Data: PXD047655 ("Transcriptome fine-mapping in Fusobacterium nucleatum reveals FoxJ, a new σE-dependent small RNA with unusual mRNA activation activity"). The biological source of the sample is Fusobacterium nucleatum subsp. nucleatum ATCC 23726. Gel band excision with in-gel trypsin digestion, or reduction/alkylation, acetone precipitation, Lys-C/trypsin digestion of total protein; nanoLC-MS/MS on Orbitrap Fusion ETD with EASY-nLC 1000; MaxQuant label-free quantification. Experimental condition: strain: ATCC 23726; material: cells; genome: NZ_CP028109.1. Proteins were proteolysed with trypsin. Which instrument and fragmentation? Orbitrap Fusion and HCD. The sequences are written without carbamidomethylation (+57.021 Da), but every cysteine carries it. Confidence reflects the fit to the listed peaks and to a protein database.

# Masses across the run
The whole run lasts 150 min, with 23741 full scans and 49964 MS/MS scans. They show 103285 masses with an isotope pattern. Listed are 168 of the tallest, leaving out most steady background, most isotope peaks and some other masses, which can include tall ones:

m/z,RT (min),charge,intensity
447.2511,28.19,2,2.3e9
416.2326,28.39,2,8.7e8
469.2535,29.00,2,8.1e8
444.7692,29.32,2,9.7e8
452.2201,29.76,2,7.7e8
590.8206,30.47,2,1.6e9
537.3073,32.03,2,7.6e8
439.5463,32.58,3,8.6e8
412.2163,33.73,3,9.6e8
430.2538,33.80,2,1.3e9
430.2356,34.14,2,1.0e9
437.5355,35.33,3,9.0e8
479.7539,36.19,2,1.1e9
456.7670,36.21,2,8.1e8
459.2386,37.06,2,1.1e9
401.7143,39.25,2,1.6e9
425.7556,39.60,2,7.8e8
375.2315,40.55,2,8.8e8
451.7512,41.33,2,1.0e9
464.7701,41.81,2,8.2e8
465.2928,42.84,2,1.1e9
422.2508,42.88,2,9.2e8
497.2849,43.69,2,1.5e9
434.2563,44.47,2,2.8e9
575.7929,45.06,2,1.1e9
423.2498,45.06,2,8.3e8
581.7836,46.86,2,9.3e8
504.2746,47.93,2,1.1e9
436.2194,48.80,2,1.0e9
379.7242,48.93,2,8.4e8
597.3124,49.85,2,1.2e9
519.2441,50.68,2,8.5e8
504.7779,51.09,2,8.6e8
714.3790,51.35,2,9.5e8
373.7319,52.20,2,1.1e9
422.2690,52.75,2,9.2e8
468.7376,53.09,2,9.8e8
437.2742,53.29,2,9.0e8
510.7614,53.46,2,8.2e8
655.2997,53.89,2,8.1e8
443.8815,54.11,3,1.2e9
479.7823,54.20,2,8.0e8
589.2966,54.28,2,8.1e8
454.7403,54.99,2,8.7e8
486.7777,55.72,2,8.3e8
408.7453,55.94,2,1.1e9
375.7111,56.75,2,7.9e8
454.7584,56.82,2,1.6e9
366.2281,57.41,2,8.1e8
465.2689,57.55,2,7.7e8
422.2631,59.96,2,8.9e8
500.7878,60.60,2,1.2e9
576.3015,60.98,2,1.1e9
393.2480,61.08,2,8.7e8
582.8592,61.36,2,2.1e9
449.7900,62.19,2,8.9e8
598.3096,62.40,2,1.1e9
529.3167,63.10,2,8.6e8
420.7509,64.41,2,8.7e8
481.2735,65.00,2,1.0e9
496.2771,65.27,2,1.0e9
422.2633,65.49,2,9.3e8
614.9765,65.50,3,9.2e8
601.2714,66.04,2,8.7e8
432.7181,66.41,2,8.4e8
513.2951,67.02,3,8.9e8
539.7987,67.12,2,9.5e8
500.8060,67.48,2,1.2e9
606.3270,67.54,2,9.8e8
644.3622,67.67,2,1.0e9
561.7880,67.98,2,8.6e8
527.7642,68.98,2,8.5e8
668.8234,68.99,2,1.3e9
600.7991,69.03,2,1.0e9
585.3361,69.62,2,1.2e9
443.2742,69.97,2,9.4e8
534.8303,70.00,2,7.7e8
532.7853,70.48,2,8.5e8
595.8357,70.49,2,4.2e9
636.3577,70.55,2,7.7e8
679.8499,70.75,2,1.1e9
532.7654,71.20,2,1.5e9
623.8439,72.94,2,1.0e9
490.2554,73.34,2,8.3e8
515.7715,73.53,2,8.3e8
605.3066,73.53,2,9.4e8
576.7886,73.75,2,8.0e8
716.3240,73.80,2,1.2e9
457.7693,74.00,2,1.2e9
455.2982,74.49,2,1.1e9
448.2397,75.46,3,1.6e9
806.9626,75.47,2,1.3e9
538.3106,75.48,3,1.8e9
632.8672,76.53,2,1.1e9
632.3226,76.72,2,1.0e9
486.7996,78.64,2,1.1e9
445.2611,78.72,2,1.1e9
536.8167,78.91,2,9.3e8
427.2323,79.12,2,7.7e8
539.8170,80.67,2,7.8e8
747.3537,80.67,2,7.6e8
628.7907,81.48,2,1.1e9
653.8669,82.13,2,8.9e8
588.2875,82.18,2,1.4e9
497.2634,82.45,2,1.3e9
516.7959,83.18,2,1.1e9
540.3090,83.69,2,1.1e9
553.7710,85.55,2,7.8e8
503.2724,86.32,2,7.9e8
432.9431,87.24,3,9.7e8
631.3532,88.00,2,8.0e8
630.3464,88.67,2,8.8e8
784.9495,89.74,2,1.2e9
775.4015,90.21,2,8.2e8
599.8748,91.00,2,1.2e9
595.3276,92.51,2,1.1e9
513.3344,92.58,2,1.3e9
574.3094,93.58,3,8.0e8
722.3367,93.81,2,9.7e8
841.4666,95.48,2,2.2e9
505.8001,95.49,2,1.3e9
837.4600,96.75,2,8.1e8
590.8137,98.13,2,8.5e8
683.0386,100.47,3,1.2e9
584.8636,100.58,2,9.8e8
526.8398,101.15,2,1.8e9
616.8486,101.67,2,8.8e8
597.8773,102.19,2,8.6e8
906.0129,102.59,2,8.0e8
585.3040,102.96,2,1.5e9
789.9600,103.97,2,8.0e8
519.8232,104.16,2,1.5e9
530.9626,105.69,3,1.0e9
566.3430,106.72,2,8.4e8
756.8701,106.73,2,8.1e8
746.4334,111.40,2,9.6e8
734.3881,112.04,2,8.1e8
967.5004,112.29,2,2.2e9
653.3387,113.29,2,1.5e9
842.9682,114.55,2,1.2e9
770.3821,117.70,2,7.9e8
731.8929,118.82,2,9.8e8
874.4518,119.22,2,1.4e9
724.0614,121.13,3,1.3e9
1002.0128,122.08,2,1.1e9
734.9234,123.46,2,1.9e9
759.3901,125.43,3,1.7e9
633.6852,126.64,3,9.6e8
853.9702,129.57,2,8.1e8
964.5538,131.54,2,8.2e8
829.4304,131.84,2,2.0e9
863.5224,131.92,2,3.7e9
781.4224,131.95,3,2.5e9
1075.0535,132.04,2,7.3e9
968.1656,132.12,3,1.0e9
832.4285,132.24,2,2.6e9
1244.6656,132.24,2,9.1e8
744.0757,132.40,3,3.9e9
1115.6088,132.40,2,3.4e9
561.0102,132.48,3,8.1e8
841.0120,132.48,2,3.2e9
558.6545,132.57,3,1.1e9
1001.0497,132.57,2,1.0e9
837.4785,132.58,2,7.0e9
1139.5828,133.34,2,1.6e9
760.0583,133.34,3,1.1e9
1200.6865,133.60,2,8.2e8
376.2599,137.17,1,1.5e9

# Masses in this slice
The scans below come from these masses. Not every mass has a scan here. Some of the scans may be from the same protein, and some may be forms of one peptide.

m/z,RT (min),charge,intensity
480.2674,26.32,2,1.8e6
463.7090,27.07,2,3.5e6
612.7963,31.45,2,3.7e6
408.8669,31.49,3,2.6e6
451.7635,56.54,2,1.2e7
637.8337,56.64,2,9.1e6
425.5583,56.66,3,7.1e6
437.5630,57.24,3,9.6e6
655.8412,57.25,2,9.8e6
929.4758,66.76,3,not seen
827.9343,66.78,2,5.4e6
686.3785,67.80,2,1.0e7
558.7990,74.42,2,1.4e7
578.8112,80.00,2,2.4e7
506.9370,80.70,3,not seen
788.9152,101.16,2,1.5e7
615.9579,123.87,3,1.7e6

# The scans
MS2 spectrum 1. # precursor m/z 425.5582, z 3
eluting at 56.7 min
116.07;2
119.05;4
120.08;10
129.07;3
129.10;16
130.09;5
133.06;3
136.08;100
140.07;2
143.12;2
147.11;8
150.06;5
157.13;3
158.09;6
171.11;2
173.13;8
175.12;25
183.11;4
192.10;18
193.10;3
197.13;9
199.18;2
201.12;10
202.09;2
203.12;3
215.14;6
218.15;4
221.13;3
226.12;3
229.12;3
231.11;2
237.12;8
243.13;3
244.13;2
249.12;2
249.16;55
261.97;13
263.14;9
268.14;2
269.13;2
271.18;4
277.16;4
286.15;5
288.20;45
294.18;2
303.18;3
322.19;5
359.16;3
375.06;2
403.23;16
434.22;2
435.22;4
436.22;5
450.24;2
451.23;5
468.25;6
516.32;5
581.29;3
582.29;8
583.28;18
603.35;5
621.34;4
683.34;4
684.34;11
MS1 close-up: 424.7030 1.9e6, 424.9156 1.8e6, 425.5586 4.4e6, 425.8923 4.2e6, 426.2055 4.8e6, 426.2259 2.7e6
Sequence: EIKDDASLDLR
Probability correct: 0.99
From: Endonuclease MutS2 (mutS2, Q8RIK8)
Fragment annotation: [(288.20, "y2"), (175.12, "y1"), (403.23, "y3"), (468.25, "b4-H2O"), (215.14, "a2"), (158.09, "y1-NH3"), (603.35, "y5"), (516.32, "y4"), (271.18, "y2-NH3"), (359.16, "internal-KDD"), (243.13, "b2")]

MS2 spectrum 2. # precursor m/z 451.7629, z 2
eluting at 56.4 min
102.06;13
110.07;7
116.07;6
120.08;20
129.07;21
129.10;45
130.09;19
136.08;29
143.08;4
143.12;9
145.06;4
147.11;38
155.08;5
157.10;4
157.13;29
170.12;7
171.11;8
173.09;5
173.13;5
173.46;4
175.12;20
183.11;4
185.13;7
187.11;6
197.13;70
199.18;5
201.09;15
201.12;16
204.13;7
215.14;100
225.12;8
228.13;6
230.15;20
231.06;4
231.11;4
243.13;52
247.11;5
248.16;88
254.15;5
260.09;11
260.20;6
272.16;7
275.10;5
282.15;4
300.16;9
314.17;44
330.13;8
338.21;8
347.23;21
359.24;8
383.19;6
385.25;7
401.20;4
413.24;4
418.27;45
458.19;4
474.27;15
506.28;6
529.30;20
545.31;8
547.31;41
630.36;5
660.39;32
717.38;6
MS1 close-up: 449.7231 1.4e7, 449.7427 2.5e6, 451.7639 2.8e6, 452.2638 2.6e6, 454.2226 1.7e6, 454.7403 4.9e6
Sequence: EILEAVTK
Probability correct: 0.98
From: Endonuclease MutS2 (mutS2, Q8RIK8)
Fragment annotation: [(215.14, "a2"), (248.16, "y2"), (243.13, "b2"), (129.10, "y1-H2O"), (418.27, "y4"), (314.17, "internal-LEA"), (547.31, "y5"), (147.11, "y1"), (660.39, "y6"), (347.23, "y3"), (529.30, "y5-H2O"), (230.15, "y2-H2O"), (130.09, "y1-NH3"), (201.12, "y4-NH3^2"), (201.09, "internal-EA"), (102.06, "a1"), (143.12, "internal-AV-CO"), (300.16, "internal-EAV"), (171.11, "internal-AV"), (225.12, "b2-H2O"), (338.21, "b3-H2O"), (272.16, "internal-AVT"), (254.15, "internal-AVT-H2O"), (173.09, "internal-EA-CO"), (282.15, "internal-EAV-H2O"), (401.20, "internal-EAVT"), (413.24, "internal-LEAV")]

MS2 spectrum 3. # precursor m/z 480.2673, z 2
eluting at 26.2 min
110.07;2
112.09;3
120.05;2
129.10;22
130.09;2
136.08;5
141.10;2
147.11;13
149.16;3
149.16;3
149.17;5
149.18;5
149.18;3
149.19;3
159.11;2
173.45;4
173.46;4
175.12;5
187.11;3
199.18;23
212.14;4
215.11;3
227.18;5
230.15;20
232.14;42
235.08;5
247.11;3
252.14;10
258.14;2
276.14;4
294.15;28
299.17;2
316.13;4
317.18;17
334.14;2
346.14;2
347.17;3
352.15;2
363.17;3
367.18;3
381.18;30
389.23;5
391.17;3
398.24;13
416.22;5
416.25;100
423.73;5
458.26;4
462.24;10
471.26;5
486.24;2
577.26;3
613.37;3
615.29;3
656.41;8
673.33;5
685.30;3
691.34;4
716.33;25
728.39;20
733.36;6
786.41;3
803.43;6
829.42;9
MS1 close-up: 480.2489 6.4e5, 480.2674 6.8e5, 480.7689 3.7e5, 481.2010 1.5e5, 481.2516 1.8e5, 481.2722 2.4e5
Sequence: IITERDGR
Probability correct: 0.95
From: Endonuclease MutS2 (mutS2, Q8RIK8)
Fragment annotation: [(232.14, "y2"), (716.33, "y6-NH3"), (199.18, "a2"), (728.39, "b6"), (252.14, "y4^2"), (829.42, "y7-NH3"), (733.36, "y6"), (227.18, "b2"), (175.12, "y1"), (471.26, "precursor-H2O^2"), (423.73, "y7^2"), (613.37, "b5"), (347.17, "y3"), (367.18, "y6^2"), (112.09, "immonium R-NH3"), (615.29, "y5-NH3"), (215.11, "y2-NH3"), (486.24, "y4-NH3")]

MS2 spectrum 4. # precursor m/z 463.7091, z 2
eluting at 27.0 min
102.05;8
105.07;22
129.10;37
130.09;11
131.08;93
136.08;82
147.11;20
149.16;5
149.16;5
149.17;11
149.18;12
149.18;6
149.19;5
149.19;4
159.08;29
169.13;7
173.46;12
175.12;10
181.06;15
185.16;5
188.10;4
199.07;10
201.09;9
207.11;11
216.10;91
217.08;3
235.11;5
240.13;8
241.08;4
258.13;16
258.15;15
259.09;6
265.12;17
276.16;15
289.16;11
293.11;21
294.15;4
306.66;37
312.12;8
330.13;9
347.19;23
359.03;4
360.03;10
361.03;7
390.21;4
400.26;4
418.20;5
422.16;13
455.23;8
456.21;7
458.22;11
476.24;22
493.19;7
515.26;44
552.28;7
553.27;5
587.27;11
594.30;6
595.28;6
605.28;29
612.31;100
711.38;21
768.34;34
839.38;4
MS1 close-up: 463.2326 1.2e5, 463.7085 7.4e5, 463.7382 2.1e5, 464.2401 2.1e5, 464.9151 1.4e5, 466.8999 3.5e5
Sequence: SAYEEAEK
Probability correct: 0.99
From: Endonuclease MutS2 (mutS2, Q8RIK8)
Fragment annotation: [(131.08, "a2"), (136.08, "immonium Y"), (129.10, "y1-H2O"), (768.34, "y6"), (159.08, "b2"), (605.28, "y5"), (347.19, "y3"), (476.24, "y4"), (147.11, "y1"), (276.16, "y2"), (258.15, "y2-H2O"), (422.16, "internal-YEE"), (587.27, "y5-H2O"), (130.09, "y1-NH3"), (458.22, "y4-H2O"), (330.13, "internal-EEA"), (102.05, "immonium E"), (312.12, "internal-EEA-H2O"), (493.19, "internal-AYEE"), (839.38, "y7"), (294.15, "a3")]
Further peaks fit a co-eluting peptide: SQVPPEGGR (2+), giving y1 175.12, b2 216.10, y3 289.16, y4 418.20, y5 515.26, y6 612.31, y7 711.38

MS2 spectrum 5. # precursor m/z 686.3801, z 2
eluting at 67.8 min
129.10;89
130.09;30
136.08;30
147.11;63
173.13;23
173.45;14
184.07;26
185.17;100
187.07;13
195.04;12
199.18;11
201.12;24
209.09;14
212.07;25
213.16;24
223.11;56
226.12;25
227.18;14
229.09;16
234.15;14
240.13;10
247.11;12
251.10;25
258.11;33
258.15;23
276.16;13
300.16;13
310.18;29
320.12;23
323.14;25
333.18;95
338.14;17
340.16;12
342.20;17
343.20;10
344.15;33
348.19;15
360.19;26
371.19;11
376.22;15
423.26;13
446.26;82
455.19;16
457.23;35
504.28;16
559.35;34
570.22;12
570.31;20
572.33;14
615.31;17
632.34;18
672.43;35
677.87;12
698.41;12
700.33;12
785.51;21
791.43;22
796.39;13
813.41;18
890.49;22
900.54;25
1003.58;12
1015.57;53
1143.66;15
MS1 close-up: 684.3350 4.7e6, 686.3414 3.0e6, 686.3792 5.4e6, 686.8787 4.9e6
Sequence: NNKDDILIIGEK
Probability correct: 0.99
From: Endonuclease MutS2 (mutS2, Q8RIK8)
Fragment annotation: [(333.18, "y3"), (129.10, "y1-H2O"), (446.26, "y4"), (147.11, "y1"), (1015.57, "y9"), (672.43, "y6"), (457.23, "internal-DDIL"), (559.35, "y5"), (344.15, "internal-DDI"), (130.09, "y1-NH3"), (212.07, "b2-NH3"), (900.54, "y8"), (258.15, "y2-H2O"), (785.51, "y7"), (813.41, "b7"), (342.20, "internal-DIL"), (455.19, "b4-NH3"), (229.09, "b2"), (1143.66, "y10"), (572.33, "y10^2"), (276.16, "y2"), (796.39, "b7-NH3"), (300.16, "internal-IGE"), (677.87, "precursor-NH3^2"), (700.33, "b6"), (570.22, "b5-NH3"), (340.16, "b3-NH3")]

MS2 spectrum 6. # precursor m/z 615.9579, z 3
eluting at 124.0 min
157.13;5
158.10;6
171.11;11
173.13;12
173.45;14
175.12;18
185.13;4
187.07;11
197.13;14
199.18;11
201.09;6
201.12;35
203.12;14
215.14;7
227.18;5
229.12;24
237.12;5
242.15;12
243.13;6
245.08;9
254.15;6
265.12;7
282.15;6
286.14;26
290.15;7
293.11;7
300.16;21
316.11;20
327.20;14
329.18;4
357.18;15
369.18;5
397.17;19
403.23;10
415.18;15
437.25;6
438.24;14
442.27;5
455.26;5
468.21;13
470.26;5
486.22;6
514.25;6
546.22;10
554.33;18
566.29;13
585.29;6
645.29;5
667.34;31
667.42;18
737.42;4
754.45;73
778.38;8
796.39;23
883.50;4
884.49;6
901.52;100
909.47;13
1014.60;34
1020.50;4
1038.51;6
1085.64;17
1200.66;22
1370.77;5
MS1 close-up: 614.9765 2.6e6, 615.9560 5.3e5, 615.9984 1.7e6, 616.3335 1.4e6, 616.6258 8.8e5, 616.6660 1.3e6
Sequence: MVDEAVYELETYLDR
Probability correct: 0.99
From: Endonuclease MutS2 (mutS2, Q8RIK8)
Fragment annotation: [(667.34, "y5"), (796.39, "y6"), (175.12, "y1"), (203.12, "a2"), (909.47, "y7"), (566.29, "y4"), (546.22, "b5"), (403.23, "y3"), (778.38, "y6-H2O"), (290.15, "y2"), (1038.51, "y8"), (645.29, "b6"), (1020.50, "y8-H2O")]

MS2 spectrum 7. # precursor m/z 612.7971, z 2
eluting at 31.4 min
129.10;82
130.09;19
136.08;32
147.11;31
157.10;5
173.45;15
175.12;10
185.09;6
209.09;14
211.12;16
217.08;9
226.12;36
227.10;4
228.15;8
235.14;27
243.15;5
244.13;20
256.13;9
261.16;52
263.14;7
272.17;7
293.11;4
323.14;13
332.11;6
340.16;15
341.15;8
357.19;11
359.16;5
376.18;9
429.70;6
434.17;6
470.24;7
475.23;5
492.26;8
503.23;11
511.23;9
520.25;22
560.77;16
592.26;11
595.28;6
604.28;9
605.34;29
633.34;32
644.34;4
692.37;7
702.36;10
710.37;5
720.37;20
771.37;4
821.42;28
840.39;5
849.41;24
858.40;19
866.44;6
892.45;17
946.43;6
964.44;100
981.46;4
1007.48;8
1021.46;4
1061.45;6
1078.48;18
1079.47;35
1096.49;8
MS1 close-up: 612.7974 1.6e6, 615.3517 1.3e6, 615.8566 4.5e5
Sequence: AREYISEDNK
Probability correct: 0.99
From: Endonuclease MutS2 (mutS2, Q8RIK8)
Fragment annotation: [(964.44, "b8"), (129.10, "y1-H2O"), (261.16, "y2"), (136.08, "immonium Y"), (633.34, "b5"), (147.11, "y1"), (605.34, "a5"), (821.42, "a7"), (849.41, "b7"), (520.25, "b4"), (720.37, "b6"), (244.13, "y2-NH3"), (130.09, "y1-NH3"), (1078.48, "b9"), (211.12, "b2-NH3"), (340.16, "b3-NH3"), (357.19, "b3"), (503.23, "b4-NH3"), (592.26, "y5"), (702.36, "b6-H2O"), (376.18, "y3"), (217.08, "internal-SE"), (604.28, "precursor-NH3^2"), (492.26, "a4"), (228.15, "b2"), (692.37, "a6"), (946.43, "b8-H2O"), (332.11, "internal-SED"), (1061.45, "b9-NH3"), (359.16, "y3-NH3"), (243.15, "y2-H2O"), (293.11, "internal-EY")]

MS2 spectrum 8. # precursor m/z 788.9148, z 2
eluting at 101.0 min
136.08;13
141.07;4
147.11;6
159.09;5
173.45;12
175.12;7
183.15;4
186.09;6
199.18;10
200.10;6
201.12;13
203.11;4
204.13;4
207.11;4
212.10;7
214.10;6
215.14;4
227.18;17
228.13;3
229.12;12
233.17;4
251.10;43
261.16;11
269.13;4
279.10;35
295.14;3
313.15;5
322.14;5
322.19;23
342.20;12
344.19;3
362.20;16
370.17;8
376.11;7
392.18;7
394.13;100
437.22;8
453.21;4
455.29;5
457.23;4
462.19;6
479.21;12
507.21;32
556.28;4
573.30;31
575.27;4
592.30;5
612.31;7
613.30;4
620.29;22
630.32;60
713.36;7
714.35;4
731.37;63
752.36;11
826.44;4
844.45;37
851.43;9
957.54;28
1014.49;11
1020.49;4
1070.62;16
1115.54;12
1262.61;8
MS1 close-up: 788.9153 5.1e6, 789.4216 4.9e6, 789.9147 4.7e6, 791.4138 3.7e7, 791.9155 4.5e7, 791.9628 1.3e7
Sequence: DYDILLITGPNTGGK
Probability correct: 0.99
From: Endonuclease MutS2 (mutS2, Q8RIK8)
Fragment annotation: [(394.13, "b3"), (731.37, "y8"), (630.32, "y7"), (251.10, "a2"), (844.45, "y9"), (279.10, "b2"), (507.21, "b4"), (573.30, "y6"), (957.54, "y10"), (620.29, "b5"), (227.18, "internal-IL"), (362.20, "y4"), (1070.62, "y11"), (201.12, "internal-DI-CO"), (136.08, "immonium Y"), (229.12, "internal-DI"), (342.20, "internal-DIL"), (479.21, "a4"), (261.16, "y3"), (199.18, "internal-IL-CO"), (370.17, "internal-TGPN"), (713.36, "y8-H2O"), (392.18, "internal-YDI"), (212.10, "internal-PN"), (376.11, "b3-H2O"), (612.31, "y7-H2O"), (147.11, "y1"), (592.30, "a5"), (455.29, "internal-DILL"), (313.15, "internal-PNT"), (613.30, "y7-NH3"), (556.28, "y6-NH3"), (204.13, "y2"), (215.14, "internal-IT"), (714.35, "y8-NH3"), (826.44, "y9-H2O"), (269.13, "internal-GPN"), (295.14, "internal-PNT-H2O"), (344.19, "y4-H2O")]

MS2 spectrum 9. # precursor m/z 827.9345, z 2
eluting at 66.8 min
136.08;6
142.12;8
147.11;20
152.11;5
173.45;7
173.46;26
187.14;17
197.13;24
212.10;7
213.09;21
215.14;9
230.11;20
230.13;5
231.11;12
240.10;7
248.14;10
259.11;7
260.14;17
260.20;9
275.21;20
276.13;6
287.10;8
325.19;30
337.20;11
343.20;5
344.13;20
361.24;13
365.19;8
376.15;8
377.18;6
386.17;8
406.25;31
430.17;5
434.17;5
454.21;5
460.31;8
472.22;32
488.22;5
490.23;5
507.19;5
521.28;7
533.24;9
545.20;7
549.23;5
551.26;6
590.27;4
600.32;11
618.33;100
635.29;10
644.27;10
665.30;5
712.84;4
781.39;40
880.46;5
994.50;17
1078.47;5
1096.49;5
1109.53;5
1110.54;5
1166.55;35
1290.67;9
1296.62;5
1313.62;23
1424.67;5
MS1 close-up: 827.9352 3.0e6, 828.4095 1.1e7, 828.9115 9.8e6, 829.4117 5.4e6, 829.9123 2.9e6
Sequence: IGGHGEGGLGCTVVTLK
Probability correct: 0.90
From: Endonuclease MutS2 (mutS2, Q8RIK8)
Fragment annotation: [(147.11, "y1"), (361.24, "y3"), (337.20, "a4"), (1290.67, "y13"), (260.20, "y2"), (460.31, "y4"), (365.19, "b4"), (551.26, "b6"), (1078.47, "b12-H2O"), (1096.49, "b12"), (665.30, "b8")]
Further peaks fit a co-eluting peptide: LTQFGDNVYPDMKK (2+), giving b2 215.14, y2 275.21, b3 343.20, y3 406.25, y4 521.28, y5 618.33, y6 781.39, y7 880.46, y8 994.50, y9 1109.53, y10 1166.55, y11 1313.62

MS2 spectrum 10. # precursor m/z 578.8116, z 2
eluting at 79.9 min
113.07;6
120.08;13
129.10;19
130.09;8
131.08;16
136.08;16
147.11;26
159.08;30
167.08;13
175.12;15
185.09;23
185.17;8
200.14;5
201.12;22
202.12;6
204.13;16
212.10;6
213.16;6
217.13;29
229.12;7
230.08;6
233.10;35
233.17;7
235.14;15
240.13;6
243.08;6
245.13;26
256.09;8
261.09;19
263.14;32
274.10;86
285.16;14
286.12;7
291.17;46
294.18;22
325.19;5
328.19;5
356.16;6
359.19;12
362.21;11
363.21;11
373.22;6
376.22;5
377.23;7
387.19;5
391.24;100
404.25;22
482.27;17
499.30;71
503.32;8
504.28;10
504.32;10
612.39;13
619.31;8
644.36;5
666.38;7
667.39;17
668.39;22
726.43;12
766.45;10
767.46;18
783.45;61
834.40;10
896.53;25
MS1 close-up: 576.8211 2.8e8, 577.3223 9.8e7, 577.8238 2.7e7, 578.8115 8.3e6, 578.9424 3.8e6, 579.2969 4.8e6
Sequence: EMIGNIPNLR
Probability correct: 0.99
From: Endonuclease MutS2 (mutS2, Q8RIK8)
Fragment annotation: [(499.30, "y4"), (783.45, "y7"), (233.10, "a2"), (896.53, "y8"), (261.09, "b2"), (482.27, "y4-NH3"), (175.12, "y1"), (285.16, "internal-IGN"), (612.39, "y5"), (726.43, "y6"), (356.16, "b3-H2O"), (243.08, "b2-H2O"), (325.19, "internal-NIP")]

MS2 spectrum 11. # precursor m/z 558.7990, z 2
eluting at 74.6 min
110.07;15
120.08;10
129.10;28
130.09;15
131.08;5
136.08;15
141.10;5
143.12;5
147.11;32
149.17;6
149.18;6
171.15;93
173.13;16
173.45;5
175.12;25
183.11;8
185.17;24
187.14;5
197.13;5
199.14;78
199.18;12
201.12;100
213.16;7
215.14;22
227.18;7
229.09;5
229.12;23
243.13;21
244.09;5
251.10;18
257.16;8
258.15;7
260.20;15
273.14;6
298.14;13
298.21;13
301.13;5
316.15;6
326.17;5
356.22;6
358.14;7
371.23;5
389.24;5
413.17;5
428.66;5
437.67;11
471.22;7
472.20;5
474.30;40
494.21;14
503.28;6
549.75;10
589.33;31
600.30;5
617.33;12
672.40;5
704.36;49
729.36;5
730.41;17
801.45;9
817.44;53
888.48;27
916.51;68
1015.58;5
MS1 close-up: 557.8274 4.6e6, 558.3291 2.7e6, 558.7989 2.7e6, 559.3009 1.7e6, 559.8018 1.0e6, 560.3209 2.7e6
Sequence: DLSALNNELK
Probability correct: 0.99
From: Endonuclease MutS2 (mutS2, Q8RIK8)
Fragment annotation: [(201.12, "a2"), (147.11, "y1"), (129.10, "y1-H2O"), (888.48, "y8"), (229.12, "b2"), (730.41, "y6"), (260.20, "y2"), (130.09, "y1-NH3"), (298.14, "b3-H2O"), (617.33, "y5"), (801.45, "y7"), (358.14, "internal-NNE"), (503.28, "y4"), (316.15, "b3"), (389.24, "y3"), (371.23, "y3-H2O"), (600.30, "y5-NH3")]
Further peaks fit a co-eluting peptide: VVVIDDSIVR (2+), giving y1 175.12, b2 199.14, b3 298.21, y4 474.30, y5 589.33, y6 704.36, y7 817.44, y8 916.51, y9 1015.58

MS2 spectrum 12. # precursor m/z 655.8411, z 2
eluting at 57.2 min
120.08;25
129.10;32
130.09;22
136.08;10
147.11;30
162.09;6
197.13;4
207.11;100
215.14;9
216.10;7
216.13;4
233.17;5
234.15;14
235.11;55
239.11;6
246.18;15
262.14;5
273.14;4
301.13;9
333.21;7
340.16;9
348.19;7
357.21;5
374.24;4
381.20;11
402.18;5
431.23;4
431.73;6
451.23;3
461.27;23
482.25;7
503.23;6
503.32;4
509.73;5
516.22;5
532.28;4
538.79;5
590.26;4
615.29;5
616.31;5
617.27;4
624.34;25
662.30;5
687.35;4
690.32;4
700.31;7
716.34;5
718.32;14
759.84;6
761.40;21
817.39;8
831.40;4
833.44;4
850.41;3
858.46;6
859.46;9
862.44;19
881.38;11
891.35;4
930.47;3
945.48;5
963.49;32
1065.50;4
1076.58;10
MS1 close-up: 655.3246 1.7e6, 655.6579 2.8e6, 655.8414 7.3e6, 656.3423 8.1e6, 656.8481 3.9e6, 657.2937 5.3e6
Sequence: SFITTHYSQVK
Probability correct: 0.99
From: Endonuclease MutS2 (mutS2, Q8RIK8)
Fragment annotation: [(207.11, "a2"), (235.11, "b2"), (129.10, "y1-H2O"), (963.49, "y8"), (147.11, "y1"), (120.08, "immonium F"), (624.34, "y5"), (461.27, "y4"), (130.09, "y1-NH3"), (761.40, "y6"), (862.44, "y7"), (246.18, "y2"), (381.20, "y6^2"), (136.08, "immonium Y"), (1076.58, "y9"), (215.14, "internal-IT"), (301.13, "internal-HY"), (340.16, "internal-TTH"), (482.25, "y8^2"), (348.19, "b3"), (216.10, "internal-SQ"), (431.73, "y7^2"), (239.11, "internal-TH"), (503.23, "internal-TTHY"), (538.79, "y9^2"), (945.48, "y8-H2O"), (516.22, "internal-HYSQ"), (402.18, "internal-THY"), (357.21, "y3-NH3"), (273.14, "internal-HY-CO"), (532.28, "b5-H2O"), (431.23, "b4-H2O"), (374.24, "y3"), (197.13, "internal-IT-H2O"), (687.35, "b6"), (1065.50, "b9"), (850.41, "b7")]

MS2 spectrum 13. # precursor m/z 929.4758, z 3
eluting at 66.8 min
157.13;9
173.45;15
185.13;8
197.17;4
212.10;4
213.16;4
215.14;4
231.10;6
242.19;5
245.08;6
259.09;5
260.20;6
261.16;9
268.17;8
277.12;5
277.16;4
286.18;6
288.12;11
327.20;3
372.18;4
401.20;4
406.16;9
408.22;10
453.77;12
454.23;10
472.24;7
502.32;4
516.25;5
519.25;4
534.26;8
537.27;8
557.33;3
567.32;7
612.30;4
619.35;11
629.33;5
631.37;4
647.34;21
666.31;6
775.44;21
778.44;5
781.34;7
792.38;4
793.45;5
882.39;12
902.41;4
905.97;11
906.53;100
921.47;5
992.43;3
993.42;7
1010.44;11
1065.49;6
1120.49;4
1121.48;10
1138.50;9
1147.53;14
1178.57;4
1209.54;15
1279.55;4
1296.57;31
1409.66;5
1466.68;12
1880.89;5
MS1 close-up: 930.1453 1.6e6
Sequence: KFEELFEEPSLSNAFQEKIITER selected as M+2
Probability correct: 0.55
From: Endonuclease MutS2 (mutS2, Q8RIK8), if the peptide is right
Fragment annotation: [(647.34, "b5"), (619.35, "a5"), (534.26, "b4"), (629.33, "b5-H2O"), (516.25, "b4-H2O"), (631.37, "y5")]

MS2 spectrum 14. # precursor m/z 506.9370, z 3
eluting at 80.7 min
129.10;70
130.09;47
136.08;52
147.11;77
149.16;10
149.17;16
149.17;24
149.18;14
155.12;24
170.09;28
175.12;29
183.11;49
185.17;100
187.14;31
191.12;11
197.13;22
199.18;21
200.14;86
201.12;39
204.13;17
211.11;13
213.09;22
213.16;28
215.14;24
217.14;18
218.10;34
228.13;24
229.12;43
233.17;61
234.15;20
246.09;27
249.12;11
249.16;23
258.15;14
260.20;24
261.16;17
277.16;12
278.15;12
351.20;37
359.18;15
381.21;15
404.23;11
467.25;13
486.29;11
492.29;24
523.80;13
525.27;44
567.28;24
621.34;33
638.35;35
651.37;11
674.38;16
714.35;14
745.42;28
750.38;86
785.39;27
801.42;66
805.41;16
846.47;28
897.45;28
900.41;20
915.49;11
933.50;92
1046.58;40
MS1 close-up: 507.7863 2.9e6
Sequence: NLNMLSTALREEK
Probability correct: 0.99
From: Endonuclease MutS2 (mutS2, Q8RIK8)
Fragment annotation: [(933.50, "y8"), (200.14, "a2"), (147.11, "y1"), (129.10, "y1-H2O"), (130.09, "y1-NH3"), (1046.58, "y9"), (846.47, "y7"), (745.42, "y6"), (228.13, "b2"), (674.38, "y5"), (359.18, "internal-LNM"), (258.15, "y2-H2O"), (467.25, "y8^2"), (211.11, "b2-NH3"), (523.80, "y9^2"), (915.49, "y8-H2O")]

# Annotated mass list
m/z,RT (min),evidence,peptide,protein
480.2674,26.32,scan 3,IITERDGR,mutS2
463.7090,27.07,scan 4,SAYEEAEK,mutS2
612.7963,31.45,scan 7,AREYISEDNK,mutS2
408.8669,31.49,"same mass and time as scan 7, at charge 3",AREYISEDNK,mutS2
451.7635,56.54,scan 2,EILEAVTK,mutS2
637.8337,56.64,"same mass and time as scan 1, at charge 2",EIKDDASLDLR,mutS2
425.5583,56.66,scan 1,EIKDDASLDLR,mutS2
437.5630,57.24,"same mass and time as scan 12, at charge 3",SFITTHYSQVK,mutS2
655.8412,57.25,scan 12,SFITTHYSQVK,mutS2
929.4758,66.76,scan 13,KFEELFEEPSLSNAFQEKIITER selected as M+2 (uncertain),"mutS2, if the peptide is right"
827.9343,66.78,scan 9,IGGHGEGGLGCTVVTLK,mutS2
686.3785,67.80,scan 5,NNKDDILIIGEK,mutS2
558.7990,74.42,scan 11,DLSALNNELK,mutS2
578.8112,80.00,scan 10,EMIGNIPNLR,mutS2
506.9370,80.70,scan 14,NLNMLSTALREEK,mutS2
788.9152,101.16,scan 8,DYDILLITGPNTGGK,mutS2
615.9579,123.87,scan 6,MVDEAVYELETYLDR,mutS2

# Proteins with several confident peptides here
- Scans 1, 2, 3, 4, 5, 6, 7, 8, 9, 10, 11, 12 and 14: 13 peptides of Endonuclease MutS2 (mutS2, Q8RIK8). These scans cover residues 39-48, 118-127, 142-152, 186-193, 258-269, 324-338, 398-405, 441-451, 505-514, 568-575, 607-619, 709-723 and 762-778 of its 778 residues. Scan 13 may belong here too.